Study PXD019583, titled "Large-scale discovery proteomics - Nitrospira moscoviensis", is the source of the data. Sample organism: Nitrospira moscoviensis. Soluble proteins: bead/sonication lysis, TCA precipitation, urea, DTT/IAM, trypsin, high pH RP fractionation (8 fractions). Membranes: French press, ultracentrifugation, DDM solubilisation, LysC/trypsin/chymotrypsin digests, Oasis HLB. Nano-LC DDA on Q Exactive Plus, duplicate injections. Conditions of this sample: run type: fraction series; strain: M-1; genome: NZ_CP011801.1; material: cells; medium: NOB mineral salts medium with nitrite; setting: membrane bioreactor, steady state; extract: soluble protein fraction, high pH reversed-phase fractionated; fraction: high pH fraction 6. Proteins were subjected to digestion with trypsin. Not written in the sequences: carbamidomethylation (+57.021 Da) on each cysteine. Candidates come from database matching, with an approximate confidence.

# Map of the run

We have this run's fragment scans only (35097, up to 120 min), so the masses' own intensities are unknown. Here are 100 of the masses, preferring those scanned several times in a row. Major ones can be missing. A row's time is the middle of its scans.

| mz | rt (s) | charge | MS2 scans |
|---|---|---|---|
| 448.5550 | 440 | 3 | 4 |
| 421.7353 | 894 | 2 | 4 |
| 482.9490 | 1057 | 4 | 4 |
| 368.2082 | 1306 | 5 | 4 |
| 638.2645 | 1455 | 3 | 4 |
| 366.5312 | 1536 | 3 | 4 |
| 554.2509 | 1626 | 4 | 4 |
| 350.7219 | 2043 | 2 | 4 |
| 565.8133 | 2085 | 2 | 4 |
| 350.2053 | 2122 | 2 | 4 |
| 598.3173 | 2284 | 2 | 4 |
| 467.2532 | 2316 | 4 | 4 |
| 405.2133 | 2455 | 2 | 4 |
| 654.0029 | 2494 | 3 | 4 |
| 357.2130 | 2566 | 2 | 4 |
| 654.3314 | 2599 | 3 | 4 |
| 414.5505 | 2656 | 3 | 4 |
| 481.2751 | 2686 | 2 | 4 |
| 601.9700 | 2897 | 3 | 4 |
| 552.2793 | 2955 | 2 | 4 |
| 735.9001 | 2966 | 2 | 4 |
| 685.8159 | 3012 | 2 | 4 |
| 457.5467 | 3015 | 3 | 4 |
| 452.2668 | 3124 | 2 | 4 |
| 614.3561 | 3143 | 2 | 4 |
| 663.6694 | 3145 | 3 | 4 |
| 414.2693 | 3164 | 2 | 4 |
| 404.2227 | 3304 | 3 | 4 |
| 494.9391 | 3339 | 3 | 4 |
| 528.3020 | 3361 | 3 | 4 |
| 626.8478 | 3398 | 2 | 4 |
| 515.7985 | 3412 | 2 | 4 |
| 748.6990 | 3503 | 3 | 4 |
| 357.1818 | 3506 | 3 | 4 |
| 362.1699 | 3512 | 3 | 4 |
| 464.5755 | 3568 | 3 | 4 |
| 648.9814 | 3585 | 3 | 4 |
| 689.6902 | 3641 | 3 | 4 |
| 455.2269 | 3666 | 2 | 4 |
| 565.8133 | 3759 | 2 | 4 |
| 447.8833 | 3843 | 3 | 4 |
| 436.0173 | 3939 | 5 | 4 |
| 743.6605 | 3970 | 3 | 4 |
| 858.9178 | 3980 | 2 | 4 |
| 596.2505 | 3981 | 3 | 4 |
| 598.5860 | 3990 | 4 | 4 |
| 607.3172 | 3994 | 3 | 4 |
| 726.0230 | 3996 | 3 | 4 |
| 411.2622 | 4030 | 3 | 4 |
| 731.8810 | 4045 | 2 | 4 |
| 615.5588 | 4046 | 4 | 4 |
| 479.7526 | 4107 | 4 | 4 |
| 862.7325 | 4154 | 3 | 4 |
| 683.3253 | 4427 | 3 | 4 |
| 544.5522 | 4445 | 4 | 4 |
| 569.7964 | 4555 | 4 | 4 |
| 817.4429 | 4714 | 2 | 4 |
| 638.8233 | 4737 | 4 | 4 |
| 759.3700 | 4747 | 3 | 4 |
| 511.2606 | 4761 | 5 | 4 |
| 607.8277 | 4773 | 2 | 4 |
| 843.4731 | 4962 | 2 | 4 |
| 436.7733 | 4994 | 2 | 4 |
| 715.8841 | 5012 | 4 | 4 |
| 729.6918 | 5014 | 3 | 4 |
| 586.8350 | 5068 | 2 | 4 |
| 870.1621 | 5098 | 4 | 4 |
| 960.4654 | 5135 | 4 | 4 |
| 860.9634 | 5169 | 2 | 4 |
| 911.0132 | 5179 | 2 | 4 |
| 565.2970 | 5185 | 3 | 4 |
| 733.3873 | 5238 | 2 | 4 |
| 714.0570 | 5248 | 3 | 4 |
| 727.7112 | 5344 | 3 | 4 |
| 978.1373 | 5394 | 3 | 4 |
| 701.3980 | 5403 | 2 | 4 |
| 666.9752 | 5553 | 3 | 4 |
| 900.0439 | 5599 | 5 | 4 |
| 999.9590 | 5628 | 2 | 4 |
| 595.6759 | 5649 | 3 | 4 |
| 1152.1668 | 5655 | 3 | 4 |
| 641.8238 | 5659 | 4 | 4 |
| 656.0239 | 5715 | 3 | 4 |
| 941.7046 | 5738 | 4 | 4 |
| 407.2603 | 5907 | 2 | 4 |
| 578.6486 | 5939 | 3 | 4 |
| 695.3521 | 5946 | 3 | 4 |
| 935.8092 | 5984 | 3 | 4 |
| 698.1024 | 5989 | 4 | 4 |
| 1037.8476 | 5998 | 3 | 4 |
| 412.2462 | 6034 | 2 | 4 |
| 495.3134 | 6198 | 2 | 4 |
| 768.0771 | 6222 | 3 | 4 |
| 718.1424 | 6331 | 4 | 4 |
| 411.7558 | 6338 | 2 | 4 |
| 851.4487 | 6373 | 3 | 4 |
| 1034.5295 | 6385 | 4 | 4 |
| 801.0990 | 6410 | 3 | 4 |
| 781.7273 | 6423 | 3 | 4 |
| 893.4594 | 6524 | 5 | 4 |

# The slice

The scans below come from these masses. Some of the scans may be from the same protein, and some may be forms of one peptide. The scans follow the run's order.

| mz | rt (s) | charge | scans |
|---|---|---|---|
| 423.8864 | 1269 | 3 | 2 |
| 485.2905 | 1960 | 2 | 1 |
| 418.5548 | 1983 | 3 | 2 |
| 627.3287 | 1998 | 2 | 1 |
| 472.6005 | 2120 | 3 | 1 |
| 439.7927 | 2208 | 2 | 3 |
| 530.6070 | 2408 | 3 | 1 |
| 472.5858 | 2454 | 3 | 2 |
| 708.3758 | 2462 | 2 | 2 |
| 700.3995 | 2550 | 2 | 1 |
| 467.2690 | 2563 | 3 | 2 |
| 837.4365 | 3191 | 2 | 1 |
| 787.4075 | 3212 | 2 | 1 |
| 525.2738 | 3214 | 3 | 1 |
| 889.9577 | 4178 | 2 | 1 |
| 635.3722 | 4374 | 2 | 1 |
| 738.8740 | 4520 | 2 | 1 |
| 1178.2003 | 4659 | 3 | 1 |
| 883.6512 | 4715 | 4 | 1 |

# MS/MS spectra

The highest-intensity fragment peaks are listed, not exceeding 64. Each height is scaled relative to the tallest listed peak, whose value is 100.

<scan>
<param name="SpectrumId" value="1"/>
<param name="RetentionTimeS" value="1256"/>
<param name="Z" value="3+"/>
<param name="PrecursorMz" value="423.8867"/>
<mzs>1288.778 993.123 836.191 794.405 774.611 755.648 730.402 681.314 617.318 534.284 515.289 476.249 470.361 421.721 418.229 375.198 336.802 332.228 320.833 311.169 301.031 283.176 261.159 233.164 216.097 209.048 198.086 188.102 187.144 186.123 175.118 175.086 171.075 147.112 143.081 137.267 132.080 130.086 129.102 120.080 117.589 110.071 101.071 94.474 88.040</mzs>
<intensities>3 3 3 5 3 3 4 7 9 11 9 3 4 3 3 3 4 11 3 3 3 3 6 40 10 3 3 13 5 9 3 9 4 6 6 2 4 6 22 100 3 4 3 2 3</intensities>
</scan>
Best candidate: FINTLM[+15.9949]SDGKK
Assignment confidence: 99%
From: Small ribosomal subunit protein uS7 (rpsG, A0A0K2G9L3)
Assigned peaks:
147.112	y1+
332.228	y3+
534.284	y5+
681.314	y6+
794.405	y7+
261.159	b2+
375.198	b3+
476.249	b4+
129.102	y1-H2O+
130.086	y1-NH3+
730.402	y7-CH4SO+
233.164	a2+
186.123	int. GK
188.102	int. NT-CO
198.086	int. NT-H2O
216.097	int. NT
88.040	D immonium
120.080	F immonium

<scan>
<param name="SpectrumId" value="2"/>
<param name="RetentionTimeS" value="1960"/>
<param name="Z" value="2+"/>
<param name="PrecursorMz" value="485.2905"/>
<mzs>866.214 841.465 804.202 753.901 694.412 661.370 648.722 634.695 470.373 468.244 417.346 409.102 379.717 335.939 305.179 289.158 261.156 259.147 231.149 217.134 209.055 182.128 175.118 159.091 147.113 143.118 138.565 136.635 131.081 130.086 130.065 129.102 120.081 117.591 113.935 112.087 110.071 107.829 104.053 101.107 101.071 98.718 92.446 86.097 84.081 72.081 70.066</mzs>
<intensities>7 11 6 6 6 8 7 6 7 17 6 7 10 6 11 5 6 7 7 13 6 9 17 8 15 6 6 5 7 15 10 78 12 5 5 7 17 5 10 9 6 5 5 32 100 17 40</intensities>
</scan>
Best candidate: KFLLYGTK
Assignment confidence: 99%
From: Putative Aminomethyltransferase, glycine cleavage system T protein (NITMOv2_0944, A0A0K2G8U3)
Assigned peaks:
147.113	y1+
305.179	y3+
468.244	y4+
694.412	y6+
129.102	y1-H2O+
130.086	y1-NH3+
101.107	a1+
84.081	K-NH3 immonium
86.097	L/I immonium
120.081	F immonium

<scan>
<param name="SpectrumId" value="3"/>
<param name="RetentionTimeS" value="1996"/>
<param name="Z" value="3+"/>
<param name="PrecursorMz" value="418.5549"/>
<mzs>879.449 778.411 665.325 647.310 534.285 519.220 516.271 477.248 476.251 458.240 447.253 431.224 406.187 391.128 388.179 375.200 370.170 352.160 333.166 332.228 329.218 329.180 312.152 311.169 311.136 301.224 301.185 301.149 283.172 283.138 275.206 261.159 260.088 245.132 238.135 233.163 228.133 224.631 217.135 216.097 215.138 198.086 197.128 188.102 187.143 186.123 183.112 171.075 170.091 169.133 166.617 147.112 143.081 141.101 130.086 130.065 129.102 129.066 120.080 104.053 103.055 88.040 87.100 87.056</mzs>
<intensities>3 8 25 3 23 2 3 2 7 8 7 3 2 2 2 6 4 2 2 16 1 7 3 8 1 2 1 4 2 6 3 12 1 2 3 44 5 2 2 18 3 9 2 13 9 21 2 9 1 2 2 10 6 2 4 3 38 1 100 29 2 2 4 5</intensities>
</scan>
Against scan 1, this peptide measures about 16.00 Da lighter. Recurring here: scan 1's b2+, b3+, b4+, y1+, y3+ and y5+. Shifted by that mass: that scan's y6+ to 665.325, y7+ to 778.411.
Best candidate: FINTLMSDGKK
Assignment confidence: 99%
From: Small ribosomal subunit protein uS7 (rpsG, A0A0K2G9L3)
Assigned peaks:
147.112	y1+
275.206	y2+
332.228	y3+
166.617	y3++
447.253	y4+
534.285	y5+
665.325	y6+
333.166	y6++
778.411	y7+
879.449	y8+
261.159	b2+
375.200	b3+
476.251	b4+
129.102	y1-H2O+
130.086	y1-NH3+
516.271	y5-H2O+
647.310	y6-H2O+
431.224	y8-H2O++
458.240	b4-H2O+
233.163	a2+
186.123	int. GK
187.143	int. TL-CO
188.102	int. NT-CO
197.128	int. TL-H2O
198.086	int. NT-H2O
215.138	int. TL
216.097	int. NT
217.135	int. LM-CO
228.133	int. IN
245.132	int. LM
260.088	int. SDG
301.149	int. DGK
311.169	int. INT-H2O
329.180	int. INT
388.179	int. SDGK
391.128	int. MSDG
87.056	N immonium
88.040	D immonium
104.053	M immonium
120.080	F immonium

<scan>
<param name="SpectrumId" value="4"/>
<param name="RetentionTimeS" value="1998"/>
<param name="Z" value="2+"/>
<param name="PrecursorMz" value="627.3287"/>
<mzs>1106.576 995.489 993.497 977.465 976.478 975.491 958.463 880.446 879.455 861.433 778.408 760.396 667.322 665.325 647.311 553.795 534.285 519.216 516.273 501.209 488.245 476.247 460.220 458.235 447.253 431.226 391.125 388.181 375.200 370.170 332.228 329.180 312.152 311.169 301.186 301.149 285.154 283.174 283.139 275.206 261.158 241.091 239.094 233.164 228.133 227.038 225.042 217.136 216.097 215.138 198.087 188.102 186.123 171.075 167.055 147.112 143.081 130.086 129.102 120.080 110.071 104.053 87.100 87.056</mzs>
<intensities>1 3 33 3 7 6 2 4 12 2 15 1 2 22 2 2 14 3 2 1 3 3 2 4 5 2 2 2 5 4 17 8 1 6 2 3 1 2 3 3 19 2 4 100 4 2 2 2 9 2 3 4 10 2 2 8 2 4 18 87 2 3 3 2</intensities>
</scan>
The same neutral mass as scan 3, at another charge and at about the same time. Shared peaks include scan 3's y1+, y2+, y3+, y4+, y5+, y6+, y7+ and y8+.
Best candidate: FINTLMSDGKK
Assignment confidence: 99%
From: Small ribosomal subunit protein uS7 (rpsG, A0A0K2G9L3)
Assigned peaks:
147.112	y1+
275.206	y2+
332.228	y3+
447.253	y4+
534.285	y5+
665.325	y6+
778.408	y7+
879.455	y8+
993.497	y9+
1106.576	y10+
553.795	y10++
261.158	b2+
375.200	b3+
476.247	b4+
129.102	y1-H2O+
130.086	y1-NH3+
516.273	y5-H2O+
647.311	y6-H2O+
760.396	y7-H2O+
431.226	y8-H2O++
975.491	y9-H2O+
976.478	y9-NH3+
488.245	y9-H2O++
458.235	b4-H2O+
233.164	a2+
186.123	int. GK
188.102	int. NT-CO
198.087	int. NT-H2O
215.138	int. TL
216.097	int. NT
228.133	int. IN
301.149	int. DGK
311.169	int. INT-H2O
329.180	int. INT
388.181	int. SDGK
391.125	int. MSDG
460.220	int. NTLM
87.056	N immonium
104.053	M immonium
120.080	F immonium

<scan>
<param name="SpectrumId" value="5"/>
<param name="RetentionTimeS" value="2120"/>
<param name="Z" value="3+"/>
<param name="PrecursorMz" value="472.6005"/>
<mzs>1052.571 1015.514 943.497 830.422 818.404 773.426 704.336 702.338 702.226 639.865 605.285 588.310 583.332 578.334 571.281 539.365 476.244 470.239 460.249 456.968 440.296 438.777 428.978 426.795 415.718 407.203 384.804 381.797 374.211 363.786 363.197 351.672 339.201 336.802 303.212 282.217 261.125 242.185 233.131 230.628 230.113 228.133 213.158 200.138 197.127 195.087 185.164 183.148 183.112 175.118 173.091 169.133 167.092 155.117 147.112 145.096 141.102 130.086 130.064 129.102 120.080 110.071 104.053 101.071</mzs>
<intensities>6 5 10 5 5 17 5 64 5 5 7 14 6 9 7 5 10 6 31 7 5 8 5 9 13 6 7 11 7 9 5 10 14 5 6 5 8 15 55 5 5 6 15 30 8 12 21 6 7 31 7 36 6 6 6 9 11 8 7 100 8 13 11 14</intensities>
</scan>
Best candidate: M[+15.9949]IIVLKPEATER
Assignment confidence: 99%
From: Phospho-2-dehydro-3-deoxyheptonate aldolase (aroF, A0A0K2G860)
Assigned peaks:
175.118	y1+
476.244	y4+
605.285	y5+
702.338	y6+
351.672	y6++
415.718	y7++
578.334	y10++
261.125	b2+
374.211	b3+
230.113	y4-NH3++
407.203	y7-NH3++
197.127	b2-CH4SO+
233.131	a2+
104.053	M immonium

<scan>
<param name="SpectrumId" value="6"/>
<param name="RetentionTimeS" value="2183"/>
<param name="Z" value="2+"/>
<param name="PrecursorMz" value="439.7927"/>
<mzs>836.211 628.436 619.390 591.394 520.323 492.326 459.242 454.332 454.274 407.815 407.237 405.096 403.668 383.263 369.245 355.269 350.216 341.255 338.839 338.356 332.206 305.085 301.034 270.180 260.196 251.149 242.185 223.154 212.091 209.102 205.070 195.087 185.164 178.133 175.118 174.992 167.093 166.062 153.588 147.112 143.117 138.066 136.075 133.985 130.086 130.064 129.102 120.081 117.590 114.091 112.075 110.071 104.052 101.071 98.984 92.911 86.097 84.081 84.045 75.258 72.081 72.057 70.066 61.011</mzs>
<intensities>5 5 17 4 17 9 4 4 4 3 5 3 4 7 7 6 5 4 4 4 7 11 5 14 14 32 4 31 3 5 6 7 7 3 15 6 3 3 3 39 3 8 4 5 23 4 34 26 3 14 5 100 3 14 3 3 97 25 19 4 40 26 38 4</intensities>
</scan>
Best candidate: HLVGLVLK
Assignment confidence: 99%
From: Putative Aminomethyltransferase, glycine cleavage system T protein (NITMOv2_0944, A0A0K2G8U3)
Assigned peaks:
147.112	y1+
260.196	y2+
628.436	y6+
251.149	b2+
350.216	b3+
407.237	b4+
520.323	b5+
619.390	b6+
129.102	y1-H2O+
130.086	y1-NH3+
242.185	y2-H2O+
341.255	y3-H2O+
332.206	b3-H2O+
223.154	a2+
492.326	a5+
591.394	a6+
270.180	int. LVG
369.245	int. VGLV
383.263	int. LVGL
72.081	V immonium
84.081	K-NH3 immonium
86.097	L/I immonium
110.071	H immonium

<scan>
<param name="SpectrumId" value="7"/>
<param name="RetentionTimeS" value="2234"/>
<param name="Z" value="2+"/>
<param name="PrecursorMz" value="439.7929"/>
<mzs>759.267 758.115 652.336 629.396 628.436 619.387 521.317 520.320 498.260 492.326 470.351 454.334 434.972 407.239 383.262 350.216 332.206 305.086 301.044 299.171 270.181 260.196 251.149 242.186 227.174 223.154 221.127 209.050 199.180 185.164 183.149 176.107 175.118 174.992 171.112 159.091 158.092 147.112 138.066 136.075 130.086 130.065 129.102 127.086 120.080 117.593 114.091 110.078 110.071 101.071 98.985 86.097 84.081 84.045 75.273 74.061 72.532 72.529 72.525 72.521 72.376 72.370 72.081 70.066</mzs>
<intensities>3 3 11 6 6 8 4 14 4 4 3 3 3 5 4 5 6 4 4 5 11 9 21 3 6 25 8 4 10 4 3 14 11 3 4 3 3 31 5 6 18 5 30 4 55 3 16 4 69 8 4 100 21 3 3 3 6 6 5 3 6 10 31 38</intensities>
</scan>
The same precursor as scan 6. Recurring here: that scan's b2+, b3+, b4+, b5+, b6+, y1+, y2+ and y6+.
Best candidate: HLVGLVLK
Assignment confidence: 99%
From: Putative Aminomethyltransferase, glycine cleavage system T protein (NITMOv2_0944, A0A0K2G8U3)
Assigned peaks:
147.112	y1+
260.196	y2+
628.436	y6+
251.149	b2+
350.216	b3+
407.239	b4+
520.320	b5+
619.387	b6+
129.102	y1-H2O+
130.086	y1-NH3+
242.186	y2-H2O+
454.334	y4-H2O+
332.206	b3-H2O+
223.154	a2+
492.326	a5+
171.112	int. GL
270.181	int. LVG
383.262	int. LVGL
72.081	V immonium
84.081	K-NH3 immonium
86.097	L/I immonium
110.071	H immonium

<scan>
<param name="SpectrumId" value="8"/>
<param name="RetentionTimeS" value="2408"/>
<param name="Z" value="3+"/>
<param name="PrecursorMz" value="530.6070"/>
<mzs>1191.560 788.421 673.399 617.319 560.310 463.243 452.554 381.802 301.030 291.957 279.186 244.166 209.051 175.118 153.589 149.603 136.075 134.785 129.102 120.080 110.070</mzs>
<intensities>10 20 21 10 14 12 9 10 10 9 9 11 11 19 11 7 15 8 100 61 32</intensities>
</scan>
Best candidate: FKELM[+15.9949]HDLSNIAR
Assignment confidence: 90%
From: Phospho-2-dehydro-3-deoxyheptonate aldolase (aroF, A0A0K2G860)
Assigned peaks:
175.118	y1+
560.310	y5+
673.399	y6+
788.421	y7+
463.243	y8++
110.070	H immonium
120.080	F immonium

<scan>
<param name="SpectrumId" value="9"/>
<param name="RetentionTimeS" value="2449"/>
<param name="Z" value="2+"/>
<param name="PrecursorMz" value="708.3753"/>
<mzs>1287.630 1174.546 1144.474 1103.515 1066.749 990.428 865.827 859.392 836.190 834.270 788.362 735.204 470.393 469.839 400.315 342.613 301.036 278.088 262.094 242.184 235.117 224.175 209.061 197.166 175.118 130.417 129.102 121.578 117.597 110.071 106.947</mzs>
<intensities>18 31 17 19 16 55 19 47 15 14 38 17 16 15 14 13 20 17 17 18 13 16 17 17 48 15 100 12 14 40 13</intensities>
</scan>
Best candidate: KLAIMAGPCAVER
Assignment confidence: 90%
From: Phospho-2-dehydro-3-deoxyheptonate aldolase (aroF, A0A0K2G860)
Assigned peaks:
175.118	y1+
788.362	y7+
859.392	y8+
990.428	y9+
1103.515	y10+
1174.546	y11+
1287.630	y12+
242.184	b2+
224.175	b2-H2O+

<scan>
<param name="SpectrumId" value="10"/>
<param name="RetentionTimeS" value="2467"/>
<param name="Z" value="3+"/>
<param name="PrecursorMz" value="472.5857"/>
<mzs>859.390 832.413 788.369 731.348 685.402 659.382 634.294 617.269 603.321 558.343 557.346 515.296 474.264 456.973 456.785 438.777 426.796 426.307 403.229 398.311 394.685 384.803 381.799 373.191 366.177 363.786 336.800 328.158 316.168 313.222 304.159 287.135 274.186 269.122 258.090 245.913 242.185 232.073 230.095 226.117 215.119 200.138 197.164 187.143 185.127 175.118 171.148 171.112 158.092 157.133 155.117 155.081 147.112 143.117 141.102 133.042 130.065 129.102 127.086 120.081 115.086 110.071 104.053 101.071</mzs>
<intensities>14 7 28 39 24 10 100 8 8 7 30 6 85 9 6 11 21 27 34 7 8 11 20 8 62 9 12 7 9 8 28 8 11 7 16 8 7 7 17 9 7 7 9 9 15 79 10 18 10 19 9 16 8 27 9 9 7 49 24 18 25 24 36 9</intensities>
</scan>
The same neutral mass as scan 9, in a different charge state and at about the same time. The peaks in common include that scan's b2+, y1+ and y7+.
Best candidate: KLAIMAGPCAVER
Assignment confidence: 99%
From: Phospho-2-dehydro-3-deoxyheptonate aldolase (aroF, A0A0K2G860)
Assigned peaks:
175.118	y1+
304.159	y2+
403.229	y3+
474.264	y4+
634.294	y5+
731.348	y6+
366.177	y6++
788.369	y7+
394.685	y7++
242.185	b2+
313.222	b3+
426.307	b4+
557.346	b5+
685.402	b7+
158.092	y1-NH3+
287.135	y2-NH3+
617.269	y5-NH3+
398.311	a4+
127.086	int. GP-CO
143.117	int. AV-CO
155.081	int. GP
157.133	int. LA-CO
171.112	int. AV
185.127	int. LA
226.117	int. AGP
230.095	int. PC-CO
232.073	int. CA
258.090	int. PC
316.168	int. AIM
373.191	int. IMAG
104.053	M immonium
133.042	C(cam) immonium

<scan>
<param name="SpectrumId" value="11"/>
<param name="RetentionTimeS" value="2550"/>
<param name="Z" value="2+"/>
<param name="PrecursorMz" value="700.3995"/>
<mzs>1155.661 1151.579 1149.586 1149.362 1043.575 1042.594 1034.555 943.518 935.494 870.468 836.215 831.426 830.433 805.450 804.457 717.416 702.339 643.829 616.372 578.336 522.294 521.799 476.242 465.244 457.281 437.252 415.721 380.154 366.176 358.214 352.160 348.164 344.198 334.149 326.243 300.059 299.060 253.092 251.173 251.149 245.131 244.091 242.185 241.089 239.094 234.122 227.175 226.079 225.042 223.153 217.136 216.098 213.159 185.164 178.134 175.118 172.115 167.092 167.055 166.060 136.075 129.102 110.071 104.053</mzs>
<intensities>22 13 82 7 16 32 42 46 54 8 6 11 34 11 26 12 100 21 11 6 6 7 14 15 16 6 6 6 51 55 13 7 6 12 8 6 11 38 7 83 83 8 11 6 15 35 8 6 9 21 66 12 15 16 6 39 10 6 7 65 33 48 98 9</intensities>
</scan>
Relative to scan 5, this peptide measures about 16.00 Da lighter. Shared peaks include that scan's y1+, y4+, y6+, y7++ and y10++. Moved by the same mass: scan 5's b2+ to 245.131, b3+ to 358.214.
Best candidate: MIIVLKPEATER
Assignment confidence: 99%
From: Phospho-2-dehydro-3-deoxyheptonate aldolase (aroF, A0A0K2G860)
Assigned peaks:
175.118	y1+
476.242	y4+
702.339	y6+
830.433	y7+
415.721	y7++
943.518	y8+
1042.594	y9+
521.799	y9++
1155.661	y10+
578.336	y10++
245.131	b2+
358.214	b3+
457.281	b4+
217.136	a2+
326.243	int. IIV
104.053	M immonium
Apparently also in the isolation window: IHDVMSTGVLTAR [z=2] - b2+ 251.149, b3+ 366.176, b4+ 465.244, y6+ 616.372, y8+ 804.457, y9+ 935.494, y10+ 1034.555, y11+ 1149.586

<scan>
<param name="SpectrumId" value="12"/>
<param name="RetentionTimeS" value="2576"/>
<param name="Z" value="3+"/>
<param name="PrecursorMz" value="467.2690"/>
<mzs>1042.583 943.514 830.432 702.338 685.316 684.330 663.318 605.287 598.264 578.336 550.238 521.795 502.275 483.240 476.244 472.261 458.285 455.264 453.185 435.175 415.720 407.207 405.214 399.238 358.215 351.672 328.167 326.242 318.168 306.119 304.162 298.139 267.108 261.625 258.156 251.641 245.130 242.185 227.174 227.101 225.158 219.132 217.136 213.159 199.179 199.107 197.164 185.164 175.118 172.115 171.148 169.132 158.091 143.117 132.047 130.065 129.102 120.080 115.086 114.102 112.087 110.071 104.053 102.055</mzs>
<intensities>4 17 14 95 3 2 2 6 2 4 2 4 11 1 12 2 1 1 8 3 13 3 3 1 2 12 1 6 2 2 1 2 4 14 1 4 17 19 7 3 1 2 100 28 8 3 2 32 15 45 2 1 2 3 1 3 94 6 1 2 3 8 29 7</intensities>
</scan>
Same neutral mass as scan 11, in a different charge state and at about the same time. Recurring here: scan 11's y4+, y6+, y7+, y7++, y8+, y9+, y9++ and y10++.
Best candidate: MIIVLKPEATER
Assignment confidence: 99%
From: Phospho-2-dehydro-3-deoxyheptonate aldolase (aroF, A0A0K2G860)
Assigned peaks:
175.118	y1+
304.162	y2+
476.244	y4+
605.287	y5+
702.338	y6+
351.672	y6++
830.432	y7+
415.720	y7++
943.514	y8+
472.261	y8++
1042.583	y9+
521.795	y9++
578.336	y10++
245.130	b2+
358.215	b3+
158.091	y1-NH3+
684.330	y6-H2O+
685.316	y6-NH3+
407.207	y7-NH3++
217.136	a2+
185.164	int. IV-CO
199.107	int. PE-CO
199.179	int. II-CO
213.159	int. IV
227.101	int. PE
227.174	int. II
242.185	int. LK
298.139	int. PEA
326.242	int. IIV
102.055	E immonium
104.053	M immonium
112.087	R-NH3 immonium

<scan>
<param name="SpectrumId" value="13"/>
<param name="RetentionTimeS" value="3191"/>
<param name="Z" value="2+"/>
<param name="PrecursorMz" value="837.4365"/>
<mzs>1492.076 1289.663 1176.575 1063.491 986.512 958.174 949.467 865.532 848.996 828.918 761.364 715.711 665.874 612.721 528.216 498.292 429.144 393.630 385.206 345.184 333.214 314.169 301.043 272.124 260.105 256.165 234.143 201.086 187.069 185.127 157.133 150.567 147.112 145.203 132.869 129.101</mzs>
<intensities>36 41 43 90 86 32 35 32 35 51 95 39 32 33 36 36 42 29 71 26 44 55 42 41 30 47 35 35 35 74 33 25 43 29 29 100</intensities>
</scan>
Best candidate: LAAELLDASNNTGASVK
Assignment confidence: 90%
From: Small ribosomal subunit protein uS7 (rpsG, A0A0K2G9L3)
Assigned peaks:
147.112	y1+
333.214	y3+
1063.491	y11+
1176.575	y12+
1289.663	y13+
185.127	b2+
256.165	b3+
385.206	b4+
498.292	b5+
129.101	y1-H2O+
157.133	a2+
828.918	precursor-NH3++
272.124	int. AAE
314.169	int. AEL

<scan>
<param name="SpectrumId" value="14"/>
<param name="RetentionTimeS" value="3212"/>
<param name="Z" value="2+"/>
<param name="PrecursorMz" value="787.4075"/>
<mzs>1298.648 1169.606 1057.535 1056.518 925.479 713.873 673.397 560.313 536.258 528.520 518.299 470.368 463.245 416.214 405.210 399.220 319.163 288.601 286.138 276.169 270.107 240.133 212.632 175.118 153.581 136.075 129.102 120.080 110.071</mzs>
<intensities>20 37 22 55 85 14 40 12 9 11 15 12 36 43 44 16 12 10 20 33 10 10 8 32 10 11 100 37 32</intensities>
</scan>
Relative to scan 8, the neutral mass is about 16.00 Da lighter. Recurring here: that scan's y1+, y5+, y6+ and y8++.
Best candidate: FKELMHDLSNIAR
Assignment confidence: 99%
From: Phospho-2-dehydro-3-deoxyheptonate aldolase (aroF, A0A0K2G860)
Assigned peaks:
175.118	y1+
560.313	y5+
673.397	y6+
925.479	y8+
463.245	y8++
1056.518	y9+
1169.606	y10+
1298.648	y11+
713.873	y12++
276.169	b2+
405.210	b3+
518.299	b4+
110.071	H immonium
120.080	F immonium

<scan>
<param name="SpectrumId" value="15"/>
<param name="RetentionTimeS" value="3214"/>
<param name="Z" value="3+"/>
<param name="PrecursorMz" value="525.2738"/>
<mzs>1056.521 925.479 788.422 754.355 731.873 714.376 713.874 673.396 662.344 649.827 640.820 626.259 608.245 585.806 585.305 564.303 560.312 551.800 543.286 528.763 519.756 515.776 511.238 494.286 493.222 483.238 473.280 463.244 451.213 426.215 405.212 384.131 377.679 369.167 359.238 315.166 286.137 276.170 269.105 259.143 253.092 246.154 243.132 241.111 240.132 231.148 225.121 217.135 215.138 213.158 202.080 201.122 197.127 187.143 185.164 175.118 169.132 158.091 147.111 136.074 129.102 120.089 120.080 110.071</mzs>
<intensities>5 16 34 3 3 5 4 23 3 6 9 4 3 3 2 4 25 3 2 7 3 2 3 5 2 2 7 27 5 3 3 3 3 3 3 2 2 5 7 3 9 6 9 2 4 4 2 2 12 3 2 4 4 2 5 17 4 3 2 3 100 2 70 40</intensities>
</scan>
The same neutral mass as scan 14, in a different charge state and at about the same time. The peaks in common include that scan's b3+, y1+, y5+, y6+, y8+, y8++, y9+ and y12++.
Best candidate: FKELMHDLSNIAR
Assignment confidence: 99%
From: Phospho-2-dehydro-3-deoxyheptonate aldolase (aroF, A0A0K2G860)
Assigned peaks:
175.118	y1+
246.154	y2+
359.238	y3+
473.280	y4+
560.312	y5+
673.396	y6+
788.422	y7+
925.479	y8+
463.244	y8++
1056.521	y9+
528.763	y9++
585.305	y10++
649.827	y11++
713.874	y12++
276.170	b2+
405.212	b3+
451.213	b7++
158.091	y1-NH3+
543.286	y5-NH3+
519.756	y9-H2O++
640.820	y11-H2O++
259.143	b2-NH3+
201.122	int. LS
202.080	int. SN
215.138	int. EL-CO
225.121	int. EL-H2O
241.111	int. MH-CO
243.132	int. EL
253.092	int. HD
269.105	int. MH
315.166	int. LSN
384.131	int. MHD
110.071	H immonium
120.080	F immonium
714.376	y12++ 13C

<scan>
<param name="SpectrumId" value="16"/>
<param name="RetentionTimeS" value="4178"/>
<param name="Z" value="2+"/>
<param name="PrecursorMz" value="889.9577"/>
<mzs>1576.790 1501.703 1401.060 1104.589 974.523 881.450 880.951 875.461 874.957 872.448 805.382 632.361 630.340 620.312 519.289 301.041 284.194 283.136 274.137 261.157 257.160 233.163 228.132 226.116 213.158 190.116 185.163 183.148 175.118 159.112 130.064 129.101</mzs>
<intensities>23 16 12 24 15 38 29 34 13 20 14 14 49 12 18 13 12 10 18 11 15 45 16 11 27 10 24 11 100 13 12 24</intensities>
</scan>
Best candidate: LFSGDREVGWISSAVR
Assignment confidence: 90%
From: Putative Aminomethyltransferase, glycine cleavage system T protein (NITMOv2_0944, A0A0K2G8U3)
Assigned peaks:
175.118	y1+
519.289	y5+
632.361	y6+
875.461	y8+
974.523	y9+
630.340	y11++
261.157	b2+
805.382	b7+
257.160	y2-NH3+
1501.703	y14-NH3+
233.163	a2+
880.951	precursor-H2O++
881.450	precursor-NH3++

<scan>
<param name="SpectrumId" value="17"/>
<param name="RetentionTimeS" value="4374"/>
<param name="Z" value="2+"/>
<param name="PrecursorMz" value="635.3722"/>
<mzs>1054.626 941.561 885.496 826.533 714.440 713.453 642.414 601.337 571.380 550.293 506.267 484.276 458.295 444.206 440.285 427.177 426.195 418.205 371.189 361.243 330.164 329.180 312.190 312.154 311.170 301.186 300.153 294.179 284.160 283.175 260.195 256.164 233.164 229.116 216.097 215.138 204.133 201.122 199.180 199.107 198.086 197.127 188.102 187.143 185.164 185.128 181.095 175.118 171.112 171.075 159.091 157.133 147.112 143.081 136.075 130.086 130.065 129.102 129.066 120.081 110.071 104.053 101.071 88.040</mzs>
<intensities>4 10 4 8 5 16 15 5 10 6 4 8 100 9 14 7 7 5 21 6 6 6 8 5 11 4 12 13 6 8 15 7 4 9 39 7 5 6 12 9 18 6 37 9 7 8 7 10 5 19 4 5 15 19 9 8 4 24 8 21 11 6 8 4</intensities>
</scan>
Best candidate: NTLDLAAIPTLK
Assignment confidence: 99%
From: Phospho-2-dehydro-3-deoxyheptonate aldolase (aroF, A0A0K2G860)
Assigned peaks:
147.112	y1+
260.195	y2+
361.243	y3+
458.295	y4+
571.380	y5+
642.414	y6+
713.453	y7+
826.533	y8+
941.561	y9+
216.097	b2+
329.180	b3+
444.206	b4+
129.102	y1-H2O+
130.086	y1-NH3+
440.285	y4-H2O+
198.086	b2-H2O+
311.170	b3-H2O+
312.154	b3-NH3+
426.195	b4-H2O+
427.177	b4-NH3+
188.102	a2+
301.186	a3+
143.081	int. AA
157.133	int. LA-CO
171.112	int. PT-CO
181.095	int. PT-H2O
185.128	int. LA
187.143	int. TL-CO
197.127	int. TL-H2O
199.107	int. PT
201.122	int. LD-CO
215.138	int. TL
229.116	int. LD
256.164	int. LAA
294.179	int. IPT-H2O
300.153	int. DLA
312.190	int. IPT
330.164	int. TLD
371.189	int. DLAA
88.040	D immonium

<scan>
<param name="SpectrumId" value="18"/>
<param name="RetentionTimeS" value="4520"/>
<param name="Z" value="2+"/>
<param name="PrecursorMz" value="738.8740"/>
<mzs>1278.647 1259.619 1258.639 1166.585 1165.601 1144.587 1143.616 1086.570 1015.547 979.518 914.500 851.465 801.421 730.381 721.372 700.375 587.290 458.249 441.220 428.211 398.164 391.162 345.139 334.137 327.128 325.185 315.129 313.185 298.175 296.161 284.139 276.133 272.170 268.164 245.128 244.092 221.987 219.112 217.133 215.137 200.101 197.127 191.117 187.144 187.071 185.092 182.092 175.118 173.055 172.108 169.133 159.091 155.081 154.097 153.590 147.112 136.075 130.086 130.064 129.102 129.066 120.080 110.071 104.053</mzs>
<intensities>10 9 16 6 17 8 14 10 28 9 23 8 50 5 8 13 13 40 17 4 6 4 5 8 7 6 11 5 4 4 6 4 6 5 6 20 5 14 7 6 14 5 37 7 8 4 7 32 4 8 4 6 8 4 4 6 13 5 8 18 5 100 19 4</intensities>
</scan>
Best candidate: FADGATITIEPWR
Assignment confidence: 99%
From: Succinate dehydrogenase/fumarate reductase, Fe-S protein subunit (sdhB, A0A0K2GJ86)
Assigned peaks:
175.118	y1+
458.249	y3+
587.290	y4+
700.375	y5+
801.421	y6+
914.500	y7+
1015.547	y8+
1143.616	y10+
1258.639	y11+
219.112	b2+
334.137	b3+
391.162	b4+
441.220	y3-NH3+
191.117	a2+
129.066	int. GA
173.055	int. DG
187.071	int. AD
187.144	int. TI-CO
197.127	int. TI-H2O
215.137	int. TI
244.092	int. ADG
284.139	int. PW
315.129	int. ADGA
345.139	int. DGAT
120.080	F immonium
159.091	W immonium

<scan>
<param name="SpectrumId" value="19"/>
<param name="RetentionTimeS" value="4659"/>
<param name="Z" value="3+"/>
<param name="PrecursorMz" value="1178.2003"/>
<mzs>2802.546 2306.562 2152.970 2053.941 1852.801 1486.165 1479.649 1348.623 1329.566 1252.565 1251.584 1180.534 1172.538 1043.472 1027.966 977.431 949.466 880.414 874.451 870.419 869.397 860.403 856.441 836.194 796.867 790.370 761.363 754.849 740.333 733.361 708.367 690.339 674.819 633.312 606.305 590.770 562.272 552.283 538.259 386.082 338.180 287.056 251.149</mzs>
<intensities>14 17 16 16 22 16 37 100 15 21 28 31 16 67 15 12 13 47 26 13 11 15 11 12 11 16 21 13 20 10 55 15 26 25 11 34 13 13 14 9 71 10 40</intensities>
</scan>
Best candidate: LHSSHAQLGATFEEATGWEMPAHYGDVAAEYR isolated at M+1
Assignment confidence: 99%
From: Putative Aminomethyltransferase, glycine cleavage system T protein (NITMOv2_0944, A0A0K2G8U3)
Assigned peaks:
538.259	y4+
708.367	y6+
880.414	y8+
1043.472	y9+
1180.534	y10+
590.770	y10++
1251.584	y11+
1348.623	y12+
674.819	y12++
1479.649	y13+
740.333	y13++
2152.970	y19+
1329.566	y24++
251.149	b2+
338.180	b3+
562.272	b5+
633.312	b6+
761.363	b7+
874.451	b8+
552.283	b11++
690.339	b13++
754.849	b14++
790.370	b15++
869.397	b17++
856.441	b8-H2O+
860.403	b17-H2O++

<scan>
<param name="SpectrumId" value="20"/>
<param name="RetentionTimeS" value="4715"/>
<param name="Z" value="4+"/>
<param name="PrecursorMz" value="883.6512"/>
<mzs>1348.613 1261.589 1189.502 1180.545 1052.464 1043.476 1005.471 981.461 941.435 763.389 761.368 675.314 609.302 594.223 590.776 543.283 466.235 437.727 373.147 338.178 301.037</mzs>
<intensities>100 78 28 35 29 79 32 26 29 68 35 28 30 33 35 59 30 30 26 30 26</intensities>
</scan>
Best candidate: LHSSHAQLGATFEEATGWEMPAHYGDVAAEYR
Assignment confidence: 90%
From: Putative Aminomethyltransferase, glycine cleavage system T protein (NITMOv2_0944, A0A0K2G8U3)
Assigned peaks:
609.302	y5+
1043.476	y9+
1180.545	y10+
590.776	y10++
1348.613	y12+
675.314	y18+++
338.178	b3+
761.368	b7+
437.727	b8++
466.235	b9++
543.283	b11-H2O++
373.147	int. GWE

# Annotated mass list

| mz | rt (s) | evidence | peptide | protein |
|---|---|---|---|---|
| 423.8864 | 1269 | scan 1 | FINTLM[+15.9949]SDGKK | rpsG |
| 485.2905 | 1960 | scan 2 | KFLLYGTK | Putative Aminomethyltransferase, glycine cleavage system T protein (A0A0K2G8U3) |
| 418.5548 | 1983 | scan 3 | FINTLMSDGKK | rpsG |
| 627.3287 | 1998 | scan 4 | FINTLMSDGKK | rpsG |
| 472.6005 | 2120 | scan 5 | M[+15.9949]IIVLKPEATER | aroF |
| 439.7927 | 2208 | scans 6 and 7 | HLVGLVLK | Putative Aminomethyltransferase, glycine cleavage system T protein (A0A0K2G8U3) |
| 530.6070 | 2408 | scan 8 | FKELM[+15.9949]HDLSNIAR | aroF |
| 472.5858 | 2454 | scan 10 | KLAIMAGPCAVER | aroF |
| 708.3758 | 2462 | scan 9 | KLAIMAGPCAVER | aroF |
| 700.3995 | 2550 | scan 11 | MIIVLKPEATER | aroF |
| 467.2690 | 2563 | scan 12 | MIIVLKPEATER | aroF |
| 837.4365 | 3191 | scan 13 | LAAELLDASNNTGASVK | rpsG |
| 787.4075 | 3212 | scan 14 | FKELMHDLSNIAR | aroF |
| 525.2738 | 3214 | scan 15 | FKELMHDLSNIAR | aroF |
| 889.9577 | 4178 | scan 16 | LFSGDREVGWISSAVR | Putative Aminomethyltransferase, glycine cleavage system T protein (A0A0K2G8U3) |
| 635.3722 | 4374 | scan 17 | NTLDLAAIPTLK | aroF |
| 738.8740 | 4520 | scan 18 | FADGATITIEPWR | sdhB |
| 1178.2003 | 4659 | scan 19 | LHSSHAQLGATFEEATGWEMPAHYGDVAAEYR isolated at M+1 | Putative Aminomethyltransferase, glycine cleavage system T protein (A0A0K2G8U3) |
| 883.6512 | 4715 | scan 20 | LHSSHAQLGATFEEATGWEMPAHYGDVAAEYR | Putative Aminomethyltransferase, glycine cleavage system T protein (A0A0K2G8U3) |

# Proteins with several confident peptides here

- Scans 1, 3, 4 and 13: 2 peptides of Small ribosomal subunit protein uS7 (rpsG, A0A0K2G9L3). These scans cover residues 26-36 and 120-136 of its 156 residues.
- Scans 2, 6, 7, 16, 19 and 20: 4 peptides of Putative Aminomethyltransferase, glycine cleavage system T protein (NITMOv2_0944, A0A0K2G8U3). These scans cover residues 20-51, 138-145, 298-305 and 316-331 of its 373 residues.
- Scans 5, 8, 9, 10, 11, 12, 14, 15 and 17: 4 peptides of Phospho-2-dehydro-3-deoxyheptonate aldolase (aroF, A0A0K2G860). These scans cover residues 1-12, 94-106, 248-259 and 319-331 of its 337 residues.